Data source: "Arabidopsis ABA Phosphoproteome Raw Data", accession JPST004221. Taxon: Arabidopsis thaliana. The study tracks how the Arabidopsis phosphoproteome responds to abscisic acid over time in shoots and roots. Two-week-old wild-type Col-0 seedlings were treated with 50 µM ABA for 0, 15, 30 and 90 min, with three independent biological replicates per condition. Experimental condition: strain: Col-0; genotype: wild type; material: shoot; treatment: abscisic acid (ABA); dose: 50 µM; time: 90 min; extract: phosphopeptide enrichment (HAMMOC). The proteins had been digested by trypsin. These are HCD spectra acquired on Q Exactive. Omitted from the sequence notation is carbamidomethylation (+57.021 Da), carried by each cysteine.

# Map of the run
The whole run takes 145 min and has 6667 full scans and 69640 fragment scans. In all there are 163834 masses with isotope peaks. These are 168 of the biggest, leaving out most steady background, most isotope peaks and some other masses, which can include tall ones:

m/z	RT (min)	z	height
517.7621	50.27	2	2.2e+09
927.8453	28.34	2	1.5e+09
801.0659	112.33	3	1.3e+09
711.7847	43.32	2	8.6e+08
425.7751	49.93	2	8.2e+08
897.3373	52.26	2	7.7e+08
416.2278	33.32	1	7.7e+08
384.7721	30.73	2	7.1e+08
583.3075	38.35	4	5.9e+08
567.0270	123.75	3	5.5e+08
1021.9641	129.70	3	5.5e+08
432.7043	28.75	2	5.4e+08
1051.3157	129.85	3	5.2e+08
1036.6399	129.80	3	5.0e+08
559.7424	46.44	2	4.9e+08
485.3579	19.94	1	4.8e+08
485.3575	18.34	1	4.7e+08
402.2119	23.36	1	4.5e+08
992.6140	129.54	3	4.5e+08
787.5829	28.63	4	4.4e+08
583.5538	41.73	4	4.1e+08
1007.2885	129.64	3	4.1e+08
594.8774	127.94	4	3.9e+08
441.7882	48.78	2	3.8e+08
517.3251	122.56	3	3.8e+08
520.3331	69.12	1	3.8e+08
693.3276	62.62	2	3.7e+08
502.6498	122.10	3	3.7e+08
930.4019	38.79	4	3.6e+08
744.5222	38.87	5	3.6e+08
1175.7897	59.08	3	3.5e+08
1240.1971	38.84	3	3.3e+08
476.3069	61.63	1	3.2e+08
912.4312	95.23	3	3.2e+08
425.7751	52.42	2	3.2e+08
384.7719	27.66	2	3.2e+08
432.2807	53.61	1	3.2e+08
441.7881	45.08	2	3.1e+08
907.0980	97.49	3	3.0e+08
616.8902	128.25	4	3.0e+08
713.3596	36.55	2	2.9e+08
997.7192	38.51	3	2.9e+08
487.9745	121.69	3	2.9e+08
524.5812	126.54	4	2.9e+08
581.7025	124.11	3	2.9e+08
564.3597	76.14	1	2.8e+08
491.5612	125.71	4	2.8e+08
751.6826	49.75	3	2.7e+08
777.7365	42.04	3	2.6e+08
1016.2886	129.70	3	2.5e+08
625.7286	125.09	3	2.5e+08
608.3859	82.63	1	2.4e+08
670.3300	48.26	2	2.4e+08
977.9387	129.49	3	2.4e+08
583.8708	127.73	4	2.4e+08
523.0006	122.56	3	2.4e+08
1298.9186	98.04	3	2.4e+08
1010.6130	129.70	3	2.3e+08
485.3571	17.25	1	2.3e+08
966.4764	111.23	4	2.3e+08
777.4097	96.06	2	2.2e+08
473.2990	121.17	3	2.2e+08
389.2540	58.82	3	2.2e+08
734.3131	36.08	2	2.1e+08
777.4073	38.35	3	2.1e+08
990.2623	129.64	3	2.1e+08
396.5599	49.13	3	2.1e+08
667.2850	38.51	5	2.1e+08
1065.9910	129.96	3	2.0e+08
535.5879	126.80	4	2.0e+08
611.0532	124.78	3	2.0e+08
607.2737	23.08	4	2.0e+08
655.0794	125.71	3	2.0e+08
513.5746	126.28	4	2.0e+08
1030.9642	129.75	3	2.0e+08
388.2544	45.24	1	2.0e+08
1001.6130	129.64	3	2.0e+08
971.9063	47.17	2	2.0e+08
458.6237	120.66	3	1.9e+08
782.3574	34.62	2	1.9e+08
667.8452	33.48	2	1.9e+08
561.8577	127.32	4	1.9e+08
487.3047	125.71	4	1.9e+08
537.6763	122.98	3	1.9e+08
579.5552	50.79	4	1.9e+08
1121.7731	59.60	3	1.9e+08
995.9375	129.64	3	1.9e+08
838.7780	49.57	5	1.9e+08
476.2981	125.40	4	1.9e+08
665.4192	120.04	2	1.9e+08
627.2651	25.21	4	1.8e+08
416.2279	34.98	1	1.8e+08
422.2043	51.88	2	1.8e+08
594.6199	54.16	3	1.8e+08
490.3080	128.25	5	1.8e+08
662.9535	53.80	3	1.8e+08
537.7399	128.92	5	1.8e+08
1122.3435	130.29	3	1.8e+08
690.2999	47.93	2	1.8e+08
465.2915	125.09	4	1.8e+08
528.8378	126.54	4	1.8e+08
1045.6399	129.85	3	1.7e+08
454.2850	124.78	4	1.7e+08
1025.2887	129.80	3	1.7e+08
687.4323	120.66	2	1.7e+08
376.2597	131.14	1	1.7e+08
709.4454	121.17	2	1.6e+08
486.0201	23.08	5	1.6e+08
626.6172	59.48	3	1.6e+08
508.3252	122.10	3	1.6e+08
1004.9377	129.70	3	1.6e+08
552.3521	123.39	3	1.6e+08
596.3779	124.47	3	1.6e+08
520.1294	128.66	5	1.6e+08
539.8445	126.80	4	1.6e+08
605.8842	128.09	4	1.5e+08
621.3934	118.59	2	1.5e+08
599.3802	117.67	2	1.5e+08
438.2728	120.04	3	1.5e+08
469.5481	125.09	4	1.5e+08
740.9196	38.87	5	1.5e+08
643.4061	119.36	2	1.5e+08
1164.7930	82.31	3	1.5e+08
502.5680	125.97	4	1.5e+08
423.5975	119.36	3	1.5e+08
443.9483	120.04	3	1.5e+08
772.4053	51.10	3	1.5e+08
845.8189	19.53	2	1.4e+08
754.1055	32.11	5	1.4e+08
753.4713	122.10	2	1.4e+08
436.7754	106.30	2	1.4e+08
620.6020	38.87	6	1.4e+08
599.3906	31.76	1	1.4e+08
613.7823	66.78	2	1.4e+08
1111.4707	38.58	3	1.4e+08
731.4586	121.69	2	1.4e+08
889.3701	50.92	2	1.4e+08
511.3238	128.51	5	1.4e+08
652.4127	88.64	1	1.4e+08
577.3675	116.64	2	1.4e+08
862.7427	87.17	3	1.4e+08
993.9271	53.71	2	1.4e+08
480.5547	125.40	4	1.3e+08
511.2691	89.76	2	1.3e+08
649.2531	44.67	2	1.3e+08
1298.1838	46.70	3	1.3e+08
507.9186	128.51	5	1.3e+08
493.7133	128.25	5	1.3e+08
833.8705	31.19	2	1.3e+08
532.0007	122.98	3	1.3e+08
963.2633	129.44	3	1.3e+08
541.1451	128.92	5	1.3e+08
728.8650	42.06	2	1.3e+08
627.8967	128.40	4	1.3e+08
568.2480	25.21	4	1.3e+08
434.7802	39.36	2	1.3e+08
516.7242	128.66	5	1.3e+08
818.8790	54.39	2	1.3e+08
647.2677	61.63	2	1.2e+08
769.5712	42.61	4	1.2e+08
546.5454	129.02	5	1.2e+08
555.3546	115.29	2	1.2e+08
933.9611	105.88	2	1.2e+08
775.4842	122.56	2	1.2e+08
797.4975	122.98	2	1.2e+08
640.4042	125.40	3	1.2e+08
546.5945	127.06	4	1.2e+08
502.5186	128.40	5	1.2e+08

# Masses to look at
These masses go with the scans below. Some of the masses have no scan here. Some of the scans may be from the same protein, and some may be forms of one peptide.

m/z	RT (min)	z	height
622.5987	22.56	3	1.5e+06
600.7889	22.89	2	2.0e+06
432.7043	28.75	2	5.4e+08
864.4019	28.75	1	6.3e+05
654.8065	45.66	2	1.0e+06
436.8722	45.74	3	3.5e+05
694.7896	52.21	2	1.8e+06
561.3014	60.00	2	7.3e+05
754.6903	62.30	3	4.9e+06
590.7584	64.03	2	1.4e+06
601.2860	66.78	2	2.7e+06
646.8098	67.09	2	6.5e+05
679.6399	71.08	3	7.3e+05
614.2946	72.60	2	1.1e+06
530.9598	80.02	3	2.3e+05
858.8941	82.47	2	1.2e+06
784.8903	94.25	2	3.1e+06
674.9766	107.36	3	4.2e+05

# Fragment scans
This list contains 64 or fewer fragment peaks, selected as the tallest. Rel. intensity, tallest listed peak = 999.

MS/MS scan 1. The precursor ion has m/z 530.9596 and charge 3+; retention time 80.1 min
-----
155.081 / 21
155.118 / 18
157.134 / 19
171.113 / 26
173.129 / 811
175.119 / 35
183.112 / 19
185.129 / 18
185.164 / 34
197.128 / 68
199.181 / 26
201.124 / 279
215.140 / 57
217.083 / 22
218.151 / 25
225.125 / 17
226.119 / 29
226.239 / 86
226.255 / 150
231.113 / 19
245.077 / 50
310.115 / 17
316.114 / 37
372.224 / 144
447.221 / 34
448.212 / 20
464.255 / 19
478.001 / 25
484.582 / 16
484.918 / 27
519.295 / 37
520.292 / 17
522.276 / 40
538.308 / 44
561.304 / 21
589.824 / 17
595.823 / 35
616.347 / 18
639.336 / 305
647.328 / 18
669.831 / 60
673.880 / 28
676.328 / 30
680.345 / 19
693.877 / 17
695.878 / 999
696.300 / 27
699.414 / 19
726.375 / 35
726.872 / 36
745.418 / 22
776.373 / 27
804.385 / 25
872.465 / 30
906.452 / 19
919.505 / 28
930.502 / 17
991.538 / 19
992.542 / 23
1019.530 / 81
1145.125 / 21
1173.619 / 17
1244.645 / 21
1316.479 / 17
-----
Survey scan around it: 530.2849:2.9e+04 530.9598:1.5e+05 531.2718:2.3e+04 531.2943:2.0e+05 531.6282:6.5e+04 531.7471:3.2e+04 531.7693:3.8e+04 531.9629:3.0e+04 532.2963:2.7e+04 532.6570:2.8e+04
Assignments:
ion	m/z
y2	218.151
y4	372.224
y5	519.295
y8	919.505
y9²⁺	538.308
y10²⁺	595.823
y11²⁺	639.336
y12²⁺	695.878
y12³⁺	464.255
y13²⁺	745.418
b2	201.124
y10-NH3	1173.619
b2-H2O	183.112
a2	173.129
internal-PG	155.081
internal-PGA	226.119
Sequence: TVISDRPLW[Trp->Kynurenin]FPGAK
How sure: high

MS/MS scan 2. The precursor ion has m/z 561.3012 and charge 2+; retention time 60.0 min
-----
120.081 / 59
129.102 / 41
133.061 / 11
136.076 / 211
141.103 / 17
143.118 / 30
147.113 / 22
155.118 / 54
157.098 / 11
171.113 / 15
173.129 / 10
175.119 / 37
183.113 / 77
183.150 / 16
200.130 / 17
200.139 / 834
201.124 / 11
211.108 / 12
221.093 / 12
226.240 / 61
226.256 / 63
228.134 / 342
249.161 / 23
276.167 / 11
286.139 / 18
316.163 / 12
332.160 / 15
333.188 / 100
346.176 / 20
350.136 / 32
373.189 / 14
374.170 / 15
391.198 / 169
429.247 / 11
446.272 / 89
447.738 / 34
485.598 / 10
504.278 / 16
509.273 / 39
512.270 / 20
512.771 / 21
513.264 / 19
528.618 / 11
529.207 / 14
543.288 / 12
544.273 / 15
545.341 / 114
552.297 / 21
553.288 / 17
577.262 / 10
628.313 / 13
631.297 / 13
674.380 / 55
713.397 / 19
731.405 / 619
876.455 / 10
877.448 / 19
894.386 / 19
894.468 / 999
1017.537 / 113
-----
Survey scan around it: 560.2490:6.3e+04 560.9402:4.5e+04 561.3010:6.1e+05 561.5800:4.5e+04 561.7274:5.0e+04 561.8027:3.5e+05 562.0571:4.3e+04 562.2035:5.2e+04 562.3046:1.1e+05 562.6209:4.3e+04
Assignments:
ion	m/z
y1	175.119
y2	276.167
y3	333.188
y4	446.272
y5	545.341
y6	674.380
y7	731.405
y8	894.468
y8²⁺	447.738
y9²⁺	504.278
b2	228.134
b3	391.198
b5	577.262
y3-NH3	316.163
y4-NH3	429.247
y7-H2O	713.397
y8-H2O	876.455
y8-NH3	877.448
b2-NH3	211.108
b3-H2O	373.189
b3-NH3	374.170
a2	200.139
precursor-H2O²⁺	552.297
internal-IG-CO	143.118
internal-IG	171.113
internal-YG	221.093
internal-GEV	286.139
internal-YGE	350.136
imm Y	136.076
Sequence: NLYGEVIGTR
How sure: very high

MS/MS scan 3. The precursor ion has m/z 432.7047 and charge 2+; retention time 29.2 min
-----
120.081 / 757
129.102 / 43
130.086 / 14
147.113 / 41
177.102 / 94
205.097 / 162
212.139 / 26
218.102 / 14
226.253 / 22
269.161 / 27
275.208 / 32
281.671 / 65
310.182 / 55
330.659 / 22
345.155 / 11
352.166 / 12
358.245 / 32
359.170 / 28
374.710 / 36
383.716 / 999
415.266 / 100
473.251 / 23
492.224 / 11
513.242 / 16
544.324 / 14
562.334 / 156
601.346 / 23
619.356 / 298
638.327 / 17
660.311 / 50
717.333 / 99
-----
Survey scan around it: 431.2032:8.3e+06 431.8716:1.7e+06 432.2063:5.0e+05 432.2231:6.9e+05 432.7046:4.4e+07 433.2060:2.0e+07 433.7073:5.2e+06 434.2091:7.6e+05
Assignments:
ion	m/z
y1	147.113
y2	275.208
y4	513.242
y5	660.311
y5²⁺	330.659
y6	717.333
y6²⁺	359.170
b2	205.097
b3	352.166
y1-H2O	129.102
y1-NH3	130.086
y3-H3PO4	358.245
y4-H3PO4	415.266
y5-H3PO4	562.334
y5-H3PO4²⁺	281.671
y6-H3PO4	619.356
y6-H3PO4²⁺	310.182
b5-H3PO4	492.224
a2	177.102
precursor-H3PO4²⁺	383.716
imm F	120.081
Sequence: FGFGT[Phospho]KK
How sure: very high

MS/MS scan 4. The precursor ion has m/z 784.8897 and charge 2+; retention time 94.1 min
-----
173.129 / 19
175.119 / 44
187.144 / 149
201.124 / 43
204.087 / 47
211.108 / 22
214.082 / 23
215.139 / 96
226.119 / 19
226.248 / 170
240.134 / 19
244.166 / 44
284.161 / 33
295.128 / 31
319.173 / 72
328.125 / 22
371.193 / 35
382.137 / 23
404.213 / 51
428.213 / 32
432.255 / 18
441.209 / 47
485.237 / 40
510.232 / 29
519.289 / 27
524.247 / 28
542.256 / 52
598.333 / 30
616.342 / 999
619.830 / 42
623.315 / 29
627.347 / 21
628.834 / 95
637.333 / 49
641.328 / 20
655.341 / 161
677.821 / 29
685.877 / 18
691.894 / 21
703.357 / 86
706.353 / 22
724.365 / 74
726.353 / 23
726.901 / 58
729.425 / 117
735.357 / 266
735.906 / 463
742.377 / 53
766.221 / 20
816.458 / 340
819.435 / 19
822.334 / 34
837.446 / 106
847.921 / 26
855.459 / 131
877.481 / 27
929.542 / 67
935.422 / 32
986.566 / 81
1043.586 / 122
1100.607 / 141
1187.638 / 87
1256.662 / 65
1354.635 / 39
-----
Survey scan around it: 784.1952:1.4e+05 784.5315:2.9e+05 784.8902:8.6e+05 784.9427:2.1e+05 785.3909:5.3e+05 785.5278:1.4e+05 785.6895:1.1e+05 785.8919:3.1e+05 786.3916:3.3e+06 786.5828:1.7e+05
Assignments:
ion	m/z
y1	175.119
y3	319.173
y4	432.255
y5	519.289
y6	616.342
y7	729.425
y8	816.458
y9	929.542
y10	986.566
y11	1043.586
y12	1100.607
y13	1187.638
y14	1354.635
y14²⁺	677.821
b2	215.139
b3	382.137
y6-H2O	598.333
y14-H3PO4	1256.662
y14-H3PO4²⁺	628.834
b3-H3PO4	284.161
b4-H3PO4	371.193
b5-H3PO4	428.213
b6-H3PO4	485.237
b7-H3PO4	542.256
b8-H3PO4	655.341
b9-H3PO4	742.377
b9-H2O	822.334
b10-H3PO4	855.459
b10-H2O	935.422
a2	187.144
precursor-H3PO4²⁺	735.906
internal-LS-CO	173.129
internal-LS	201.124
Sequence: TLS[Phospho]SGGGLSIPSLGSR
How sure: very high

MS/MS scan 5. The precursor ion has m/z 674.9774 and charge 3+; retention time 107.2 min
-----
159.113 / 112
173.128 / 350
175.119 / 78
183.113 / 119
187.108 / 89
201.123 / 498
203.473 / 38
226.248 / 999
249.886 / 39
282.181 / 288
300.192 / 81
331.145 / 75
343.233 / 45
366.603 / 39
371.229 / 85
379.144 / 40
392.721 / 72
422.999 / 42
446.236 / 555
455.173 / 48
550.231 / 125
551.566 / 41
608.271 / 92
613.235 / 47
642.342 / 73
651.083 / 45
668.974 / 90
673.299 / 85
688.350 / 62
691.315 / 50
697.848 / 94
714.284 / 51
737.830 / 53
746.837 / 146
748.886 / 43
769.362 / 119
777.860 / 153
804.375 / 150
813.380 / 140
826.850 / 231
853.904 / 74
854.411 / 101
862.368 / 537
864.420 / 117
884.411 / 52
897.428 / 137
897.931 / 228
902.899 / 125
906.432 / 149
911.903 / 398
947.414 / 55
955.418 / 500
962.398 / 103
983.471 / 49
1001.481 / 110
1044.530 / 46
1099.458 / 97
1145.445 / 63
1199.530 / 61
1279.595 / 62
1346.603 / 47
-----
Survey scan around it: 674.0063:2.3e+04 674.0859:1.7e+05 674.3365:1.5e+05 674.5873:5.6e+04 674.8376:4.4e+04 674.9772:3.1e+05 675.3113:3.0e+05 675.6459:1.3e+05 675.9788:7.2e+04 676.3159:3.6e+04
Assignments:
ion	m/z
y1	175.119
y4	446.236
y5	613.235
y6	714.284
y8	962.398
y9	1099.458
y9²⁺	550.231
y11²⁺	673.299
y12²⁺	746.837
y13²⁺	826.850
y14²⁺	862.368
y15²⁺	911.903
y15³⁺	608.271
y16²⁺	955.418
b2	201.123
b3	300.192
b4	371.229
y8-H3PO4	864.420
y9-H3PO4	1001.481
y12-H3PO4²⁺	697.848
y12-H2O²⁺	737.830
y13-H3PO4²⁺	777.860
y14-H3PO4²⁺	813.380
y15-H2O²⁺	902.899
y16-H3PO4²⁺	906.432
b2-H2O	183.113
b3-H2O	282.181
a2	173.128
a4	343.233
precursor-H2O³⁺	668.974
internal-SV-CO	159.113
internal-SV	187.108
internal-VAC	331.145
internal-ACF	379.144
internal-CFF	455.173
Sequence: ISVACFFVHTFTS[Phospho]PSSR
How sure: high

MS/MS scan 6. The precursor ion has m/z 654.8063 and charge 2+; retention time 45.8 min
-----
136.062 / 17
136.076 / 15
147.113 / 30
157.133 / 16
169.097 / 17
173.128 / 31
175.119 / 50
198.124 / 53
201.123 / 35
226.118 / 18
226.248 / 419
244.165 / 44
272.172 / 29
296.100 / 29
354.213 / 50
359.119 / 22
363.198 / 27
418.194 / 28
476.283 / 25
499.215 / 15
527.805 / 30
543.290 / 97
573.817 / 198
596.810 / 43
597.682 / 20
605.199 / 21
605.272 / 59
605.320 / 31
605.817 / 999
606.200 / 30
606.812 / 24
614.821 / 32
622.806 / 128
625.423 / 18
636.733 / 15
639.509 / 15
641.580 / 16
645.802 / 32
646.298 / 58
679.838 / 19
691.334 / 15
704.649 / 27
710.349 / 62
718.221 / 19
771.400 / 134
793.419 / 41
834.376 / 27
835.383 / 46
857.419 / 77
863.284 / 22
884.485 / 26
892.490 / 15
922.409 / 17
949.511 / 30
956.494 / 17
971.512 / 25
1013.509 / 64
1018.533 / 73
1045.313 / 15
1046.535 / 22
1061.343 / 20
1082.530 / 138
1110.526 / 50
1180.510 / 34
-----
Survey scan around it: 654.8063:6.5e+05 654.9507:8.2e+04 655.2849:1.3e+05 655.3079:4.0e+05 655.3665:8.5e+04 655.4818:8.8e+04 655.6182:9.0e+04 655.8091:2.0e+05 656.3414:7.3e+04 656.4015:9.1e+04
Assignments:
ion	m/z
y1	175.119
y3	363.198
y4	476.283
y6	710.349
y7	857.419
y8	956.494
y9	1013.509
y10	1180.510
b2	296.100
y7-CH4SO	793.419
y8-CH4SO	892.490
y9-CH4SO	949.511
y10-H3PO4	1082.530
b2-H3PO4	198.124
b4-H3PO4	354.213
precursor-H3PO4²⁺	605.817
precursor-CH4SO²⁺	622.806
precursor-H2O²⁺	645.802
precursor-NH3²⁺	646.298
internal-IS-CO	173.128
internal-IS	201.123
Sequence: KS[Phospho]GVFSM[Oxidation]ISTR
How sure: very high

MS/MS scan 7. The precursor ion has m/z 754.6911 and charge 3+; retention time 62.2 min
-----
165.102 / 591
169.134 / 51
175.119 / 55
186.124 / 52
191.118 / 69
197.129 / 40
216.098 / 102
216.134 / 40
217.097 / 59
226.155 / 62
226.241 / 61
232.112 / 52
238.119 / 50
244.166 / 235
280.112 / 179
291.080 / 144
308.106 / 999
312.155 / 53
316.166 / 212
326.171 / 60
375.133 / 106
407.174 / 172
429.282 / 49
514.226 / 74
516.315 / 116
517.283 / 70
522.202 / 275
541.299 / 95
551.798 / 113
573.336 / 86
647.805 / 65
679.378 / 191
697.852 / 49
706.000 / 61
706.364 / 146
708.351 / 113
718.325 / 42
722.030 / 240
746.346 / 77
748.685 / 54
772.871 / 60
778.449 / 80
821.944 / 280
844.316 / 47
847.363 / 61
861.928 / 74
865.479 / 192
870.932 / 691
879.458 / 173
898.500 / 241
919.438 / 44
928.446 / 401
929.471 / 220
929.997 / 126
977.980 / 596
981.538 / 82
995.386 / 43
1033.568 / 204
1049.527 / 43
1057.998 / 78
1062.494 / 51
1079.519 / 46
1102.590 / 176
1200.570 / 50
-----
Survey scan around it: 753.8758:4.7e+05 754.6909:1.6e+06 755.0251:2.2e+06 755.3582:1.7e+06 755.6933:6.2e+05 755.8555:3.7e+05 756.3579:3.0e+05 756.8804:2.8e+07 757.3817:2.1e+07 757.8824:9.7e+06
Assignments:
ion	m/z
y2	244.166
y4	429.282
y5	516.315
y6	679.378
y7	778.449
y8	865.479
y10	1033.568
y10²⁺	517.283
y11	1200.570
y13²⁺	708.351
y14²⁺	772.871
y16²⁺	870.932
y17²⁺	928.446
y18²⁺	977.980
y19²⁺	1057.998
b2	308.106
b3	407.174
b4	522.202
b6	718.325
b7	847.363
b9	1062.494
y2-H2O	226.155
y11-H3PO4	1102.590
y11-H3PO4²⁺	551.798
y16-H3PO4²⁺	821.944
y16-H2O²⁺	861.928
y17-H3PO4²⁺	879.458
y17-H2O²⁺	919.438
a2	280.112
precursor-H3PO4³⁺	722.030
precursor-H2O³⁺	748.685
internal-PV-CO	169.134
internal-GK	186.124
internal-PV	197.129
internal-SK	216.134
internal-VDP	312.155
internal-PVE	326.171
internal-CVD	375.133
internal-PVESK	541.299
Sequence: FCVDPVESKS[Phospho]PASVYSGKPK
How sure: very high

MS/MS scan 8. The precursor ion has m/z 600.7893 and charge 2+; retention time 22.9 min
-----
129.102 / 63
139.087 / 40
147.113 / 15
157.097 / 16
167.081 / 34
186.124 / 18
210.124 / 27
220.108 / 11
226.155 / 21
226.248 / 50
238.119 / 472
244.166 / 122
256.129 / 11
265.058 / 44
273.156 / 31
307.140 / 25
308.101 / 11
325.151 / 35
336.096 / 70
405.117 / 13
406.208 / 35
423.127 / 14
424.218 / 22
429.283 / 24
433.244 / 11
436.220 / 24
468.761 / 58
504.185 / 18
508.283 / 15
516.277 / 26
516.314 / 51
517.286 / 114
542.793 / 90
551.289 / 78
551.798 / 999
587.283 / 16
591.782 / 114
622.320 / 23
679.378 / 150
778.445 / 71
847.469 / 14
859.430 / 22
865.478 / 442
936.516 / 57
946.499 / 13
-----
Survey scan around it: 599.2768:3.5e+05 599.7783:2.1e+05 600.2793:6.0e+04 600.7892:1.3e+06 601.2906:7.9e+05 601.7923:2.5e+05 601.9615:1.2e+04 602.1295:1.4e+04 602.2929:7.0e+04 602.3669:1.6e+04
Relative to scan 7, this peptide measures about 1061.49 Da lighter. Shared peaks include scan 7's y2, y4, y5, y6, y7, y8 and y10²⁺.
Assignments:
ion	m/z
y1	147.113
y2	244.166
y4	429.283
y5	516.314
y6	679.378
y7	778.445
y8	865.478
y8²⁺	433.244
y9	936.516
y9²⁺	468.761
y10²⁺	517.286
b2	265.058
b3	336.096
b4	423.127
y1-H2O	129.102
y2-H2O	226.155
y8-H2O	847.469
y10-H2O²⁺	508.283
b2-H3PO4	167.081
b3-H3PO4	238.119
b4-H3PO4	325.151
b4-H2O	405.117
b5-H3PO4	424.218
b5-H2O	504.185
b6-H3PO4	587.283
b9-H3PO4	859.430
a3	308.101
precursor-H3PO4²⁺	551.798
precursor-H2O²⁺	591.782
internal-GK	186.124
internal-PAS	256.129
internal-SGK	273.156
internal-YSGK	436.220
Sequence: S[Phospho]PASVYSGKPK
How sure: very high

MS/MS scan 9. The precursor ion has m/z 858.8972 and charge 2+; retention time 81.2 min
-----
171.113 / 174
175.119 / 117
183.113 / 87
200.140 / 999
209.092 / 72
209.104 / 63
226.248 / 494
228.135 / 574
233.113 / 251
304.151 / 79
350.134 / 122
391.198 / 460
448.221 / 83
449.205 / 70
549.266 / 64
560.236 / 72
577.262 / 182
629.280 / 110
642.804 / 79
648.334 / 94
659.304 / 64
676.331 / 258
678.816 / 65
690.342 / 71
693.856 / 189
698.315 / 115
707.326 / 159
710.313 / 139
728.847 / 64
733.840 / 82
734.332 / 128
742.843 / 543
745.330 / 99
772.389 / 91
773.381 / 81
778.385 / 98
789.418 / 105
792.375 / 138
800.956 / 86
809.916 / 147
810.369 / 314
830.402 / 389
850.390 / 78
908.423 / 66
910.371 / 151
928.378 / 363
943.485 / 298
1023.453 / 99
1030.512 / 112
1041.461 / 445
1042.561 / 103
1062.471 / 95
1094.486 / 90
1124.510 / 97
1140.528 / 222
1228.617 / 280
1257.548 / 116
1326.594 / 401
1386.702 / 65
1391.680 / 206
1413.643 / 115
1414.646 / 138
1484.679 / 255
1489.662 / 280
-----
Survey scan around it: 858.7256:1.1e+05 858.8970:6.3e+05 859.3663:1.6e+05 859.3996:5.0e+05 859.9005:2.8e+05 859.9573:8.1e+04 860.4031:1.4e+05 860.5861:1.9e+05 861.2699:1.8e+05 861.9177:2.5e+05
Compared with scan 2, the neutral mass is about 595.19 Da heavier. Recurring here: that scan's b2, b3 and b5. Moved by the same mass: that scan's y3 to 928.378 (y8 here), y4 to 1041.461 (y9 here), y5 to 1140.528 (y10 here), y7 to 1326.594 (y12 here), y8 to 1489.662 (y13 here).
Assignments:
ion	m/z
y2	233.113
y3	304.151
y6	690.342
y8	928.378
y9	1041.461
y10	1140.528
y12	1326.594
y13	1489.662
y13²⁺	745.330
b2	228.135
b3	391.198
b4	448.221
b5	577.262
b6	676.331
b7	789.418
b11²⁺	642.804
b12	1413.643
b12²⁺	707.326
b13	1484.679
b13²⁺	742.843
b14²⁺	792.375
y7-H3PO4	773.381
y8-H3PO4	830.402
y8-H2O	910.371
y9-H3PO4	943.485
y9-H2O	1023.453
y10-H3PO4	1042.561
y12-H3PO4	1228.617
y13-H3PO4	1391.680
b5-NH3	560.236
b6-NH3	659.304
b7-NH3	772.389
b12-H2O²⁺	698.315
b13-H3PO4	1386.702
b13-H3PO4²⁺	693.856
b13-H2O²⁺	733.840
b13-NH3²⁺	734.332
a2	200.140
a5	549.266
a6	648.334
precursor-H3PO4²⁺	809.916
precursor-NH3²⁺	850.390
internal-IG	171.113
internal-YGE	350.134
internal-YGEV	449.205
b12+i	1414.646
Sequence: NLYGEVIGT[Phospho]RTEAVD
How sure: high
Close rivals: NLYGEVIGTRT[Phospho]EAVD, very low

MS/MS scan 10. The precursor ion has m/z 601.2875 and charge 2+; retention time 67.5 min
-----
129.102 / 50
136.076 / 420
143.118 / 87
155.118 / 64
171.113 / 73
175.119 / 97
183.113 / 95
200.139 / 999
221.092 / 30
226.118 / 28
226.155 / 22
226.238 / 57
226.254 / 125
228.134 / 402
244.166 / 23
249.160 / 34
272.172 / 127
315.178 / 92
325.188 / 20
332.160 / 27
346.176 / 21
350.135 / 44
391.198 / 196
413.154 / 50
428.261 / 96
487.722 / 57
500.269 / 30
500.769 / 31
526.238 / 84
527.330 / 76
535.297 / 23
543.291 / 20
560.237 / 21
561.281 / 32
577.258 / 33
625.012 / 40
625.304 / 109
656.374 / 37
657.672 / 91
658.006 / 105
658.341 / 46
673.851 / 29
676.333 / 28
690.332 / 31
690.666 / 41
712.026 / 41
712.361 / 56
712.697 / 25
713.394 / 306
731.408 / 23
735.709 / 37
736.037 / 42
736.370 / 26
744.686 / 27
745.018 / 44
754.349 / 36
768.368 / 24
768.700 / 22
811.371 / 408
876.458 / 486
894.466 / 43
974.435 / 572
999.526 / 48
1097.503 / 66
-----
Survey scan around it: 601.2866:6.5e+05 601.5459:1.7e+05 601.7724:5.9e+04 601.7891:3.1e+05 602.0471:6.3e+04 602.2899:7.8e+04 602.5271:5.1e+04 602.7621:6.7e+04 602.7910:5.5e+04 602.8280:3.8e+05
Relative to scan 2, this peptide measures about 79.97 Da heavier. Recurring here: that scan's b2, b3, b5 and y1. Moved by the same mass: that scan's y3 to 413.154, y4 to 526.238, y5 to 625.304, y6 to 754.349, y7 to 811.371.
Assignments:
ion	m/z
y1	175.119
y3	413.154
y4	526.238
y5	625.304
y6	754.349
y7	811.371
y8	974.435
y8²⁺	487.722
b2	228.134
b3	391.198
b5	577.258
b6	676.333
y3-H3PO4	315.178
y4-H3PO4	428.261
y5-H3PO4	527.330
y6-H3PO4	656.374
y7-H3PO4	713.394
y8-H3PO4	876.458
b5-NH3	560.237
a2	200.139
internal-IG-CO	143.118
internal-IG	171.113
internal-YG	221.092
internal-YGE	350.135
imm Y	136.076
Sequence: NLYGEVIGT[Phospho]R
How sure: very high

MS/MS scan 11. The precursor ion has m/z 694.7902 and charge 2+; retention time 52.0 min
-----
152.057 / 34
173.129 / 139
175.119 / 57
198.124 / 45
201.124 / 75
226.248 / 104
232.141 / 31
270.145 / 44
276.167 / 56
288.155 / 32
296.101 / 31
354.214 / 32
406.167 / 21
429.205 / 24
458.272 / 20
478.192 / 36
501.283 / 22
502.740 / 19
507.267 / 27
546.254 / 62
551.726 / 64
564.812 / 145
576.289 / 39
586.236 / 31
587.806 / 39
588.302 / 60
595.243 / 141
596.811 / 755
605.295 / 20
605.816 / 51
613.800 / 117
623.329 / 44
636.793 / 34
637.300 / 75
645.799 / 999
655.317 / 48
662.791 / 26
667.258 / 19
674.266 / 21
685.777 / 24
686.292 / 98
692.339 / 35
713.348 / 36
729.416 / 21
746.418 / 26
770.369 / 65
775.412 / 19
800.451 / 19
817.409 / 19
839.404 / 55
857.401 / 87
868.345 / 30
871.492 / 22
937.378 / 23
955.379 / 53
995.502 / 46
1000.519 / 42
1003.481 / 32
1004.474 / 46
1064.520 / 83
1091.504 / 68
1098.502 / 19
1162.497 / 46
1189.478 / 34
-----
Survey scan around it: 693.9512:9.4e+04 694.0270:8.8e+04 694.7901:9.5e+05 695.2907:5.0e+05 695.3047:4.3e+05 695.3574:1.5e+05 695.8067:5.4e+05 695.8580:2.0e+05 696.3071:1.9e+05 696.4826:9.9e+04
Against scan 6, the neutral mass is about 79.97 Da heavier. Recurring here: that scan's b2 and y1. Shifted by that mass: that scan's y7 to 937.378.
Assignments:
ion	m/z
y1	175.119
y2	276.167
y7	937.378
b2	296.101
b6	686.292
y4-H3PO4	458.272
y6-H3PO4	692.339
y7-H3PO4	839.404
y9-H3PO4	995.502
y10-H3PO4	1162.497
b2-H3PO4	198.124
b4-H3PO4	354.214
b5-H3PO4	501.283
precursor-H3PO4²⁺	645.799
precursor-CH4SO²⁺	662.791
precursor-H2O²⁺	685.777
Sequence: KS[Phospho]GVFSM[Oxidation]IS[Phospho]TR
How sure: high
Close rivals: KS[Phospho]GVFS[Phospho]M[Oxidation]ISTR, very low

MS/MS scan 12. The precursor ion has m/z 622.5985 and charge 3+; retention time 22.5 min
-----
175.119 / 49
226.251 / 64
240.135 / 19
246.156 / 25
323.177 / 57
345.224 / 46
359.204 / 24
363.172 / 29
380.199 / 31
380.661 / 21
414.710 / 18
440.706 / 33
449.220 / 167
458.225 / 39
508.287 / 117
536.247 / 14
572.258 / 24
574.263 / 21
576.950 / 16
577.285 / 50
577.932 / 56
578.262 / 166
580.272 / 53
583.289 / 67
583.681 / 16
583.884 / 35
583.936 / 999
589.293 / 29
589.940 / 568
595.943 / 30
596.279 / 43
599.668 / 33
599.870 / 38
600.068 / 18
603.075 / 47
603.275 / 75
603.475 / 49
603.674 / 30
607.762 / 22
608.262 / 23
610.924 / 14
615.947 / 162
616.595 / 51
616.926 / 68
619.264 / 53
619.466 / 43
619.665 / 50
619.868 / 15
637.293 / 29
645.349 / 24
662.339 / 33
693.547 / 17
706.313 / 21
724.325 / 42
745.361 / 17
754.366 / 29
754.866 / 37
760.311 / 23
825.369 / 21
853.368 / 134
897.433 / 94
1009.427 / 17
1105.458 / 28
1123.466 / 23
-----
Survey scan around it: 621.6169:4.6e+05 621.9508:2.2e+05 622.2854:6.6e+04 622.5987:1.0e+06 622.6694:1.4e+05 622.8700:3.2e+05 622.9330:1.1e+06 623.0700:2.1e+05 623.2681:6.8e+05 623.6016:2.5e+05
Assignments:
ion	m/z
y1	175.119
y2	246.156
y3	345.224
y4	508.287
y5	645.349
y5²⁺	323.177
y6²⁺	380.199
b4	536.247
b5	637.293
b6	724.325
b7	853.368
y7-H3PO4²⁺	414.710
y8-H3PO4²⁺	458.225
b6-H2O	706.313
b9-H3PO4	1009.427
b10-H3PO4	1123.466
a7	825.369
precursor-H3PO4³⁺	589.940
precursor-H2O³⁺	616.595
precursor-NH3³⁺	616.926
Sequence: YRDTTSESS[Phospho]NHYVAR
How sure: moderate
Close rivals: YRDTTSES[Phospho]SNHYVAR, very low

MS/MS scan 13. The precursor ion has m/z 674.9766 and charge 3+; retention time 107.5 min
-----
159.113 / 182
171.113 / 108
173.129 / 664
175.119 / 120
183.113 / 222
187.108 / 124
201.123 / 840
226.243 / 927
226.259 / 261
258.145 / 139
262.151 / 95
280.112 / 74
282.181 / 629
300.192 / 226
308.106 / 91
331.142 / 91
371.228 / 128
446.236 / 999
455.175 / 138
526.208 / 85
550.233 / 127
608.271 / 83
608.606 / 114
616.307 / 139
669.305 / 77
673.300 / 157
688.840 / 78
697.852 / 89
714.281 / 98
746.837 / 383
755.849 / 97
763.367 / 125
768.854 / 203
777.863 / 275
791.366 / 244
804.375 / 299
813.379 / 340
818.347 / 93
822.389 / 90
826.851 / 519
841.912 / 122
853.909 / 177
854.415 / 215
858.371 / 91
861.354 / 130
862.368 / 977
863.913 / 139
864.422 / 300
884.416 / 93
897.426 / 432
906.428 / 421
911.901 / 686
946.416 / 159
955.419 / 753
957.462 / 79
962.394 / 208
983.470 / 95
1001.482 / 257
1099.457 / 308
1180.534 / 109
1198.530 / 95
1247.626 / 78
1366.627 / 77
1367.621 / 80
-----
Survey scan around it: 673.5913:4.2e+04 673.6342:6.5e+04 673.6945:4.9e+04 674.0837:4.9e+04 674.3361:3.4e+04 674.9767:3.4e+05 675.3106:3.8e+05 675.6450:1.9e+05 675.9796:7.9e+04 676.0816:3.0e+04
The same precursor as scan 5 and at about the same time. Recurring here: that scan's y9²⁺, y11²⁺, y12²⁺, y13²⁺, y14²⁺, y15²⁺, y15³⁺ and y16²⁺.
Assignments:
ion	m/z
y1	175.119
y2	262.151
y4	446.236
y6	714.281
y7	861.354
y8	962.394
y9	1099.457
y9²⁺	550.233
y10	1198.530
y11²⁺	673.300
y12²⁺	746.837
y13²⁺	826.851
y14²⁺	862.368
y15²⁺	911.901
y15³⁺	608.271
y16²⁺	955.419
b2	201.123
b3	300.192
b4	371.228
y6-H3PO4	616.307
y7-H3PO4	763.367
y8-H3PO4	864.422
y9-H3PO4	1001.482
y11-H3PO4	1247.626
y12-H3PO4²⁺	697.852
y13-H3PO4²⁺	777.863
y14-H3PO4²⁺	813.379
y16-H3PO4²⁺	906.428
y16-H2O²⁺	946.416
b2-H2O	183.113
b3-H2O	282.181
a2	173.129
precursor-NH3³⁺	669.305
internal-SV-CO	159.113
internal-VA	171.113
internal-SV	187.108
internal-SVA	258.145
internal-CF-CO	280.112
internal-CF	308.106
internal-VAC	331.142
internal-CFF	455.175
internal-ACFF	526.208
y15³⁺+i	608.606
Sequence: ISVACFFVHTFTS[Phospho]PSSR
How sure: high
Close rivals: ISVACFFVHTFT[Phospho]SPSSR, very low

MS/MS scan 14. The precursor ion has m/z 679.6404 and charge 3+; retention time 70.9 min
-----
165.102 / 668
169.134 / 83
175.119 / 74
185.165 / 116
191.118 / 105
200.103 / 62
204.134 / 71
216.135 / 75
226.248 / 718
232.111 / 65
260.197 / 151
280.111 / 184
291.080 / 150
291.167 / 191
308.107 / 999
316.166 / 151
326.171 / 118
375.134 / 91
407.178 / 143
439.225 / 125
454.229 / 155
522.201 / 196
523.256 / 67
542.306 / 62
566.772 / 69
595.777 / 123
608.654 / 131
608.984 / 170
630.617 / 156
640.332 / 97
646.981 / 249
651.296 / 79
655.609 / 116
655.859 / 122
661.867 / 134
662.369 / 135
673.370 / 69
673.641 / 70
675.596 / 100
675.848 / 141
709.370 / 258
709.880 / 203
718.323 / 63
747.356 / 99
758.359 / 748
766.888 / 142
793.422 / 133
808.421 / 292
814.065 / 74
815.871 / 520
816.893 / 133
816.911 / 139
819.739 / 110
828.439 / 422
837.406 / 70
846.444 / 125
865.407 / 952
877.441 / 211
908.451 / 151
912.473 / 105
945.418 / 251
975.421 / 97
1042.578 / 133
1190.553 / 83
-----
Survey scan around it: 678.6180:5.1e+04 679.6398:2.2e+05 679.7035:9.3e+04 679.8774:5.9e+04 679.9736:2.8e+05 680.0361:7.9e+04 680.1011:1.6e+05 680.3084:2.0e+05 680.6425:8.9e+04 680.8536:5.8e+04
Relative to scan 7, this peptide measures about 225.15 Da lighter. Shared peaks include scan 7's b2, b3, b4 and b6. Shifted by that mass: that scan's y4 to 204.134 (y2 here), y5 to 291.167 (y3 here), y6 to 454.229 (y4 here), y8 to 640.332 (y6 here), y10 to 808.421 (y8 here).
Assignments:
ion	m/z
y2	204.134
y3	291.167
y4	454.229
y6	640.332
y8	808.421
y9	975.421
y11	1190.553
y11²⁺	595.777
y14²⁺	758.359
y15²⁺	815.871
y16²⁺	865.407
y17²⁺	945.418
y17³⁺	630.617
b2	308.107
b3	407.178
b4	522.201
b6	718.323
y9-H3PO4	877.441
y9-H3PO4²⁺	439.225
y12-H2O²⁺	651.296
y14-H3PO4²⁺	709.370
y15-H3PO4²⁺	766.888
a2	280.111
precursor-H3PO4³⁺	646.981
precursor-H2O³⁺	673.641
internal-SK	216.135
internal-PVE	326.171
internal-CVD	375.134
Sequence: FCVDPVESKS[Phospho]PASVYSGK
How sure: very high

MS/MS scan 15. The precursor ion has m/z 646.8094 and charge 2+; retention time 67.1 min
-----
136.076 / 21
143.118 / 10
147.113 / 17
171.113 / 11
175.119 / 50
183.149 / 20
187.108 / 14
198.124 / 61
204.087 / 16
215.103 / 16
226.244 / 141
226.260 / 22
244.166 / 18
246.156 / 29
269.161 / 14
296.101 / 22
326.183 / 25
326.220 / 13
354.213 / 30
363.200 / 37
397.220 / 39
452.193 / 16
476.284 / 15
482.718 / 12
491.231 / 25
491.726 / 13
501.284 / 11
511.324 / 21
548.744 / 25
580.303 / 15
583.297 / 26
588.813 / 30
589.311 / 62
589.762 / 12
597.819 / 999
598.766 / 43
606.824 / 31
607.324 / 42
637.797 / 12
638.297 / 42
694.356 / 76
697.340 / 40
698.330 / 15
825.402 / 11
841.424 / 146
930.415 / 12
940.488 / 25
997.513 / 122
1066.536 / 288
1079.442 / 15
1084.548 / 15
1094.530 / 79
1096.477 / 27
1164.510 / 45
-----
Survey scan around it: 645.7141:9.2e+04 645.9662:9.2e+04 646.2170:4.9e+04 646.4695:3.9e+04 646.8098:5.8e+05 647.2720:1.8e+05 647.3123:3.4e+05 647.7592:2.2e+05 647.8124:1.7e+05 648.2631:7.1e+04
Relative to scan 6, this peptide measures about 15.99 Da lighter. Shared peaks include that scan's b2, y1, y3 and y4. Moved by the same mass: scan 6's y6 to 694.356, y7 to 841.424, y8 to 940.488, y9 to 997.513, y10 to 1164.510.
Assignments:
ion	m/z
y1	175.119
y3	363.200
y4	476.284
y5	607.324
y6	694.356
y7	841.424
y8	940.488
y9	997.513
y10	1164.510
b2	296.101
b4	452.193
b8	930.415
y5-H2O	589.311
y10-H3PO4	1066.536
b2-H3PO4	198.124
b4-H3PO4	354.213
b5-H3PO4	501.284
precursor-H3PO4²⁺	597.819
precursor-H2O²⁺	637.797
precursor-NH3²⁺	638.297
Sequence: KS[Phospho]GVFSMISTR
How sure: very high

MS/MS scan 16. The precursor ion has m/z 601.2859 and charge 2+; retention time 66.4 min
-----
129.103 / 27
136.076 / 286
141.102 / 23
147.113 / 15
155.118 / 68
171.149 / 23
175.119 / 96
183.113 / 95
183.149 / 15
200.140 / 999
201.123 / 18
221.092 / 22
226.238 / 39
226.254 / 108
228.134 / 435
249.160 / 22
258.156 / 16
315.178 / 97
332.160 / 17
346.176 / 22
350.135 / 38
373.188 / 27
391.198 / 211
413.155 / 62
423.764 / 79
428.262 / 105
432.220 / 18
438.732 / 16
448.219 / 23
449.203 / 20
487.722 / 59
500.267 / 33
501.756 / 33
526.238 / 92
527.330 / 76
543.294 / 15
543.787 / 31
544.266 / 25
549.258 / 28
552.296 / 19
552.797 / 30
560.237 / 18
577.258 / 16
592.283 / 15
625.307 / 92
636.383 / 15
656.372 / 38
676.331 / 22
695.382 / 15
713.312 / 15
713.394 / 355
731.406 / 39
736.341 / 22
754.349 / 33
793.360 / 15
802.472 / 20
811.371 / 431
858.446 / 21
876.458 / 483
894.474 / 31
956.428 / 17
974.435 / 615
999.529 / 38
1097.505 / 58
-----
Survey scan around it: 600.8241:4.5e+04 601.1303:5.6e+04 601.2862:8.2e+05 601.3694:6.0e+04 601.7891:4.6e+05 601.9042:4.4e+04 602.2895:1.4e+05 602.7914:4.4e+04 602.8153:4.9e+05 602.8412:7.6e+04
The same precursor as scan 10. The peaks in common include scan 10's y1, y3, y4, y5, y6, y7, y8 and y8²⁺.
Assignments:
ion	m/z
y1	175.119
y3	413.155
y4	526.238
y5	625.307
y6	754.349
y7	811.371
y8	974.435
y8²⁺	487.722
y9²⁺	544.266
b2	228.134
b3	391.198
b4	448.219
b5	577.258
b6	676.331
y2-H3PO4	258.156
y3-H3PO4	315.178
y4-H3PO4	428.262
y5-H3PO4	527.330
y6-H3PO4	656.372
y6-H2O	736.341
y7-H3PO4	713.394
y7-H2O	793.360
y8-H3PO4	876.458
y8-H2O	956.428
y8-H3PO4²⁺	438.732
b3-H2O	373.188
b5-NH3	560.237
a2	200.140
precursor-H3PO4²⁺	552.296
precursor-H2O²⁺	592.283
internal-YG	221.092
internal-YGE	350.135
internal-YGEV	449.203
imm Y	136.076
Sequence: NLYGEVIGT[Phospho]R
How sure: very high

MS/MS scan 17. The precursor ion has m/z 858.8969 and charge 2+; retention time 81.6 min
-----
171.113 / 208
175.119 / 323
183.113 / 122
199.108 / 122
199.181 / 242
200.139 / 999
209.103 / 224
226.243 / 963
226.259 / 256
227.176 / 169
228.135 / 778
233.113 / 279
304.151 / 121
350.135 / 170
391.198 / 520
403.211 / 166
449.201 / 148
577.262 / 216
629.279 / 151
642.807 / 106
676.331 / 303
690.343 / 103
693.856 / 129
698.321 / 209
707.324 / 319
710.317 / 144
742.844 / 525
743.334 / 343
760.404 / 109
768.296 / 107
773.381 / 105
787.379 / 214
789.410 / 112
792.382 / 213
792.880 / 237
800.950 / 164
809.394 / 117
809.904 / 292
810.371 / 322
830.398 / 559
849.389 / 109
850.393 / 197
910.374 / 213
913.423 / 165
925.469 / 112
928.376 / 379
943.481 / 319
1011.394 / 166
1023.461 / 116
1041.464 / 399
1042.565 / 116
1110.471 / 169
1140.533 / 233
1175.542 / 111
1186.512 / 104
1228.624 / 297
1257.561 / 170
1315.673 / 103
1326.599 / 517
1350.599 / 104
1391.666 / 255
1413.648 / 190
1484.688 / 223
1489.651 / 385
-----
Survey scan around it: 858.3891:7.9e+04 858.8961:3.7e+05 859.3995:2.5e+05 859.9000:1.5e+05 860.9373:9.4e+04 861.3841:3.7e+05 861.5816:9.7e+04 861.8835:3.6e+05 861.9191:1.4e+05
Same precursor as scan 9 and at about the same time. Shared peaks include that scan's y2, y3, y6, y8, y9, y10, y12 and y13.
Assignments:
ion	m/z
y2	233.113
y3	304.151
y6	690.343
y8	928.376
y9	1041.464
y10	1140.533
y12	1326.599
y13	1489.651
b2	228.135
b3	391.198
b5	577.262
b6	676.331
b7	789.410
b11²⁺	642.807
b12	1413.648
b12²⁺	707.324
b13	1484.688
b13²⁺	742.844
b14²⁺	792.382
y7-H3PO4	773.381
y8-H3PO4	830.398
y8-H2O	910.374
y9-H3PO4	943.481
y9-H2O	1023.461
y10-H3PO4	1042.565
y12-H3PO4	1228.624
y14-H2O²⁺	792.880
b12-H3PO4	1315.673
b12-H2O²⁺	698.321
b13-H3PO4²⁺	693.856
a2	200.139
precursor-H3PO4²⁺	809.904
precursor-NH3²⁺	850.393
internal-IG	171.113
internal-YGE	350.135
internal-YGEV	449.201
Sequence: NLYGEVIGT[Phospho]RTEAVD
How sure: high
Close rivals: NLYGEVIGTRT[Phospho]EAVD, very low

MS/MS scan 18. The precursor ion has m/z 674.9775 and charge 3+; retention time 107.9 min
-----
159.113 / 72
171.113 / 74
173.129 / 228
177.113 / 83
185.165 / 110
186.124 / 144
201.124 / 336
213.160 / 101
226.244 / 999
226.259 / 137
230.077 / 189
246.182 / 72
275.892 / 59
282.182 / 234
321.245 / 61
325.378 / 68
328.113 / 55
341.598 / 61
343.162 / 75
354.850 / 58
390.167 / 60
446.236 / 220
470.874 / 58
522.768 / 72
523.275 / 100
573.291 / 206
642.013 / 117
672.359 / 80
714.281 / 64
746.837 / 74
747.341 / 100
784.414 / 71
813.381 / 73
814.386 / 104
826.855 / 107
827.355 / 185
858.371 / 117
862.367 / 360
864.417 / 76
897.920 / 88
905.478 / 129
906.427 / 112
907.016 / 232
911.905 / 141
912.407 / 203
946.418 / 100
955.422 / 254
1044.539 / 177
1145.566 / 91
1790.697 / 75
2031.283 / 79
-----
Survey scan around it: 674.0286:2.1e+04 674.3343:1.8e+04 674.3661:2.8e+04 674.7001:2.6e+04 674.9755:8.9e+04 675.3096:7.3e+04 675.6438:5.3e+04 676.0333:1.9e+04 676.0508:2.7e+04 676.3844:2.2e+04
Same precursor as scan 5. The peaks in common include that scan's b2, y4, y6, y12²⁺, y13²⁺, y14²⁺, y15²⁺ and y16²⁺.
Assignments:
ion	m/z
y4	446.236
y6	714.281
y12²⁺	746.837
y13²⁺	826.855
y14²⁺	862.367
y15²⁺	911.905
y16²⁺	955.422
b2	201.124
y8-H3PO4	864.417
y14-H3PO4²⁺	813.381
y16-H3PO4²⁺	906.427
y16-H2O²⁺	946.418
b3-H2O	282.182
a2	173.129
y12²⁺+i	747.341
y13²⁺+i	827.355
y15²⁺+i	912.407
Sequence: ISVACFFVHTFTS[Phospho]PSSR
How sure: moderate
Close rivals: ISVACFFVHTFT[Phospho]SPSSR, very low

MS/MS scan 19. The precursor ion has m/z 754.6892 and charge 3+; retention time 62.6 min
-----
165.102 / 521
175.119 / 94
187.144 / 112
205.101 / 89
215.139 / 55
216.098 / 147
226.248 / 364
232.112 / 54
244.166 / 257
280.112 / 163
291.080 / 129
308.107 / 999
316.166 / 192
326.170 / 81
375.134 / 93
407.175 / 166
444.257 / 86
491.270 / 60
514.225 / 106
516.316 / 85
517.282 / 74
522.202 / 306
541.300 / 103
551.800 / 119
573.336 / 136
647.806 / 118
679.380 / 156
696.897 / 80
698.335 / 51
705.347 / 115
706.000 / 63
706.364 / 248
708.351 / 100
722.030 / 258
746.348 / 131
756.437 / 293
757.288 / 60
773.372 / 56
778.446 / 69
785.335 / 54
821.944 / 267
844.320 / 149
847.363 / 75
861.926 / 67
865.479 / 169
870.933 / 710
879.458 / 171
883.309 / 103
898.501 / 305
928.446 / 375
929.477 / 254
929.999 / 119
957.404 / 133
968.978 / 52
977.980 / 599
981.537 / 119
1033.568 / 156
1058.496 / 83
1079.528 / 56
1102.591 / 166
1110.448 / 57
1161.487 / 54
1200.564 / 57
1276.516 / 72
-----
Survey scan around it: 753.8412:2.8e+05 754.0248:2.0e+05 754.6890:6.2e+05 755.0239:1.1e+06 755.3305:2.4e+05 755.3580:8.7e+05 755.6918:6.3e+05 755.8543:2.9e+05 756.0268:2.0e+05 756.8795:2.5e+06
The same precursor as scan 7 and at about the same time. Recurring here: scan 7's y7, y8, y10, y11, y13²⁺, y16²⁺, y17²⁺ and y18²⁺.
Assignments:
ion	m/z
y2	244.166
y5	516.316
y6	679.380
y7	778.446
y8	865.479
y10	1033.568
y11	1200.564
y13²⁺	708.351
y16²⁺	870.933
y17²⁺	928.446
y18²⁺	977.980
b2	308.107
b3	407.175
b4	522.202
b7	847.363
y11-H3PO4	1102.591
y11-H3PO4²⁺	551.800
y16-H3PO4²⁺	821.944
y16-H2O²⁺	861.926
y17-H3PO4²⁺	879.458
y18-H2O²⁺	968.978
a2	280.112
precursor-H3PO4³⁺	722.030
internal-PVE	326.170
internal-CVD	375.134
internal-PVESK	541.300
Sequence: FCVDPVESKS[Phospho]PASVYSGKPK
How sure: very high

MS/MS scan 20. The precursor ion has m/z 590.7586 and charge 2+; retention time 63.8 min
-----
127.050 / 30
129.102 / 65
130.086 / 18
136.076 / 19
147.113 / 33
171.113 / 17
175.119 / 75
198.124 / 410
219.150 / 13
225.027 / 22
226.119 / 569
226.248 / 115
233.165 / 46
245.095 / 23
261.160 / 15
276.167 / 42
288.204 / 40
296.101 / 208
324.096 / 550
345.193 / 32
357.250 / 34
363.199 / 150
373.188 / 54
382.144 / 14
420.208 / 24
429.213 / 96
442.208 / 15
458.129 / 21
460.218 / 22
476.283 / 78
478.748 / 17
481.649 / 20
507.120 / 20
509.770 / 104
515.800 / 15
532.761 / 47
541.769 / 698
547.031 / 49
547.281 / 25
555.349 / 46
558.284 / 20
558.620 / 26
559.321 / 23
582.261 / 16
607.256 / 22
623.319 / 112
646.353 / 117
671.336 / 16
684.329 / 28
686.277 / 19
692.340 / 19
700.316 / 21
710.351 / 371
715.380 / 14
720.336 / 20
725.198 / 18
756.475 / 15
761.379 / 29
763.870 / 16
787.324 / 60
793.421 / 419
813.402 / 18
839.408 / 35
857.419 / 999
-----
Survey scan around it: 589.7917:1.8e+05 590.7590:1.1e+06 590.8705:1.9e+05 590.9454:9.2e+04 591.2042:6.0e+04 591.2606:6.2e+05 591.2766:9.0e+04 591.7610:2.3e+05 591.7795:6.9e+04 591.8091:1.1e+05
Compared with scan 6, the neutral mass is about 128.10 Da lighter. The peaks in common include scan 6's y1, y3, y4, y6 and y7.
Assignments:
ion	m/z
y1	175.119
y2	276.167
y3	363.199
y4	476.283
y5	623.319
y6	710.351
y7	857.419
y7²⁺	429.213
y8²⁺	478.748
b2	225.027
b3	324.096
y5-CH4SO	559.321
y6-CH4SO	646.353
y6-H2O	692.340
y7-CH4SO	793.421
y7-H2O	839.408
y7-H2O²⁺	420.208
b2-H3PO4	127.050
b3-H3PO4	226.119
b4-H3PO4	373.188
b5-H3PO4	460.218
b6-H3PO4	607.256
b7-H3PO4	720.336
a3	296.101
precursor-H3PO4²⁺	541.769
internal-FSM[Oxidation]	382.144
Sequence: S[Phospho]GVFSM[Oxidation]ISTR
How sure: very high

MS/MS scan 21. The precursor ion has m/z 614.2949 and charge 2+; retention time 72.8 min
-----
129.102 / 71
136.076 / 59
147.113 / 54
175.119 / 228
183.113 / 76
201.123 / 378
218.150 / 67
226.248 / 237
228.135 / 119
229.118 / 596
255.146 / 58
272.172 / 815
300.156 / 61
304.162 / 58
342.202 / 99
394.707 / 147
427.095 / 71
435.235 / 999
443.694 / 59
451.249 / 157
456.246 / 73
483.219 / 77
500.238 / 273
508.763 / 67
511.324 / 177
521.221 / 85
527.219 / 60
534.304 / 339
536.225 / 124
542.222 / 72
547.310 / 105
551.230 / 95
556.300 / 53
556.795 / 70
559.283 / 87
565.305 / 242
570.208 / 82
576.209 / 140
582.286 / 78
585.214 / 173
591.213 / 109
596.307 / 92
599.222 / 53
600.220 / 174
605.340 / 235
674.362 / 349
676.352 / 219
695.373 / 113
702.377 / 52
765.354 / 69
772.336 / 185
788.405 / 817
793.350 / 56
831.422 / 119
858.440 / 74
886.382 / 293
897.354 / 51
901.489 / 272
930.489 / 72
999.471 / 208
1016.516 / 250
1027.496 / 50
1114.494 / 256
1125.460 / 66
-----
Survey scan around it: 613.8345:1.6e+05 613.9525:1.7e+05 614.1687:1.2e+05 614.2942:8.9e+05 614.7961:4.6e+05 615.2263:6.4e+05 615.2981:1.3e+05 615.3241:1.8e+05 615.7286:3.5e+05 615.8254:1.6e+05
Assignments:
ion	m/z
y1	175.119
y2	272.172
y3	435.235
y4	534.304
y5	605.340
y6	772.336
y7	886.382
y7²⁺	443.694
y8	999.471
y8²⁺	500.238
y9	1114.494
b2	229.118
b3	342.202
b4	456.246
b7	793.350
y2-NH3	255.146
y6-H3PO4	674.362
y7-H3PO4	788.405
y7-H3PO4²⁺	394.707
y8-H3PO4	901.489
y8-H3PO4²⁺	451.249
y9-H3PO4	1016.516
y9-H3PO4²⁺	508.763
b6-H3PO4	596.307
b7-H3PO4	695.373
b8-H3PO4	858.440
a2	201.123
a7	765.354
precursor-H3PO4²⁺	565.305
internal-IN	228.135
imm Y	136.076
Sequence: IDINS[Phospho]AVYPR
How sure: very high

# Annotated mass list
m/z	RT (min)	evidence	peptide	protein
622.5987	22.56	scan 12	YRDTTSESS[Phospho]NHYVAR (site uncertain)	GSL-OH
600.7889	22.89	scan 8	S[Phospho]PASVYSGKPK	NSL1
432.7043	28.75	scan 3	FGFGT[Phospho]KK	LHCB4.2
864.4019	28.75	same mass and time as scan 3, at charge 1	FGFGT[Phospho]KK	LHCB4.2
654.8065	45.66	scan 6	KS[Phospho]GVFSM[Oxidation]ISTR	NSL1
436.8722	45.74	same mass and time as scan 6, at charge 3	KS[Phospho]GVFSM[Oxidation]ISTR	NSL1
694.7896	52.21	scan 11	KS[Phospho]GVFSM[Oxidation]IS[Phospho]TR (site uncertain)	NSL1
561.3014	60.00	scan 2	NLYGEVIGTR	LHCB4.2
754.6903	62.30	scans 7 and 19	FCVDPVESKS[Phospho]PASVYSGKPK	NSL1
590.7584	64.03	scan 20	S[Phospho]GVFSM[Oxidation]ISTR	NSL1
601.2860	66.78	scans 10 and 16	NLYGEVIGT[Phospho]R	LHCB4.2
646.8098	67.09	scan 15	KS[Phospho]GVFSMISTR	NSL1
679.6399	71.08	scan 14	FCVDPVESKS[Phospho]PASVYSGK	NSL1
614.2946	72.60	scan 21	IDINS[Phospho]AVYPR	NSL1
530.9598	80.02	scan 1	TVISDRPLW[Trp->Kynurenin]FPGAK	LHCB4.2
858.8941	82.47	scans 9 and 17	NLYGEVIGT[Phospho]RTEAVD (site uncertain)	LHCB4.2
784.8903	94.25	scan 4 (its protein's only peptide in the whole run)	TLS[Phospho]SGGGLSIPSLGSR	NOT2/NOT3/NOT5 C-terminal domain-containing protein (A0A654EIE3) (rests on one peptide)
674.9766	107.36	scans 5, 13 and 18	ISVACFFVHTFTS[Phospho]PSSR	GSL-OH

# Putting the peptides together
- Scans 1, 2, 3, 9, 10, 16 and 17: 4 peptides of Chlorophyll a-b binding protein CP29.2, chloroplastic (LHCB4.2, Q9XF88). These scans cover residues 33-39, 47-60 and 101-115 of its 287 residues.
- Scans 5, 12, 13 and 18: 2 peptides of Probable 2-oxoacid dependent dioxygenase (GSL-OH, Q9SKK4). These scans cover residues 299-315 and 332-346 of its 359 residues.
- Scans 6, 7, 8, 11, 14, 15, 19, 20 and 21: 6 peptides of MACPF domain-containing protein NSL1 (NSL1, Q9SGN6). These scans cover residues 219-238, 513-523 and 541-550 of its 612 residues.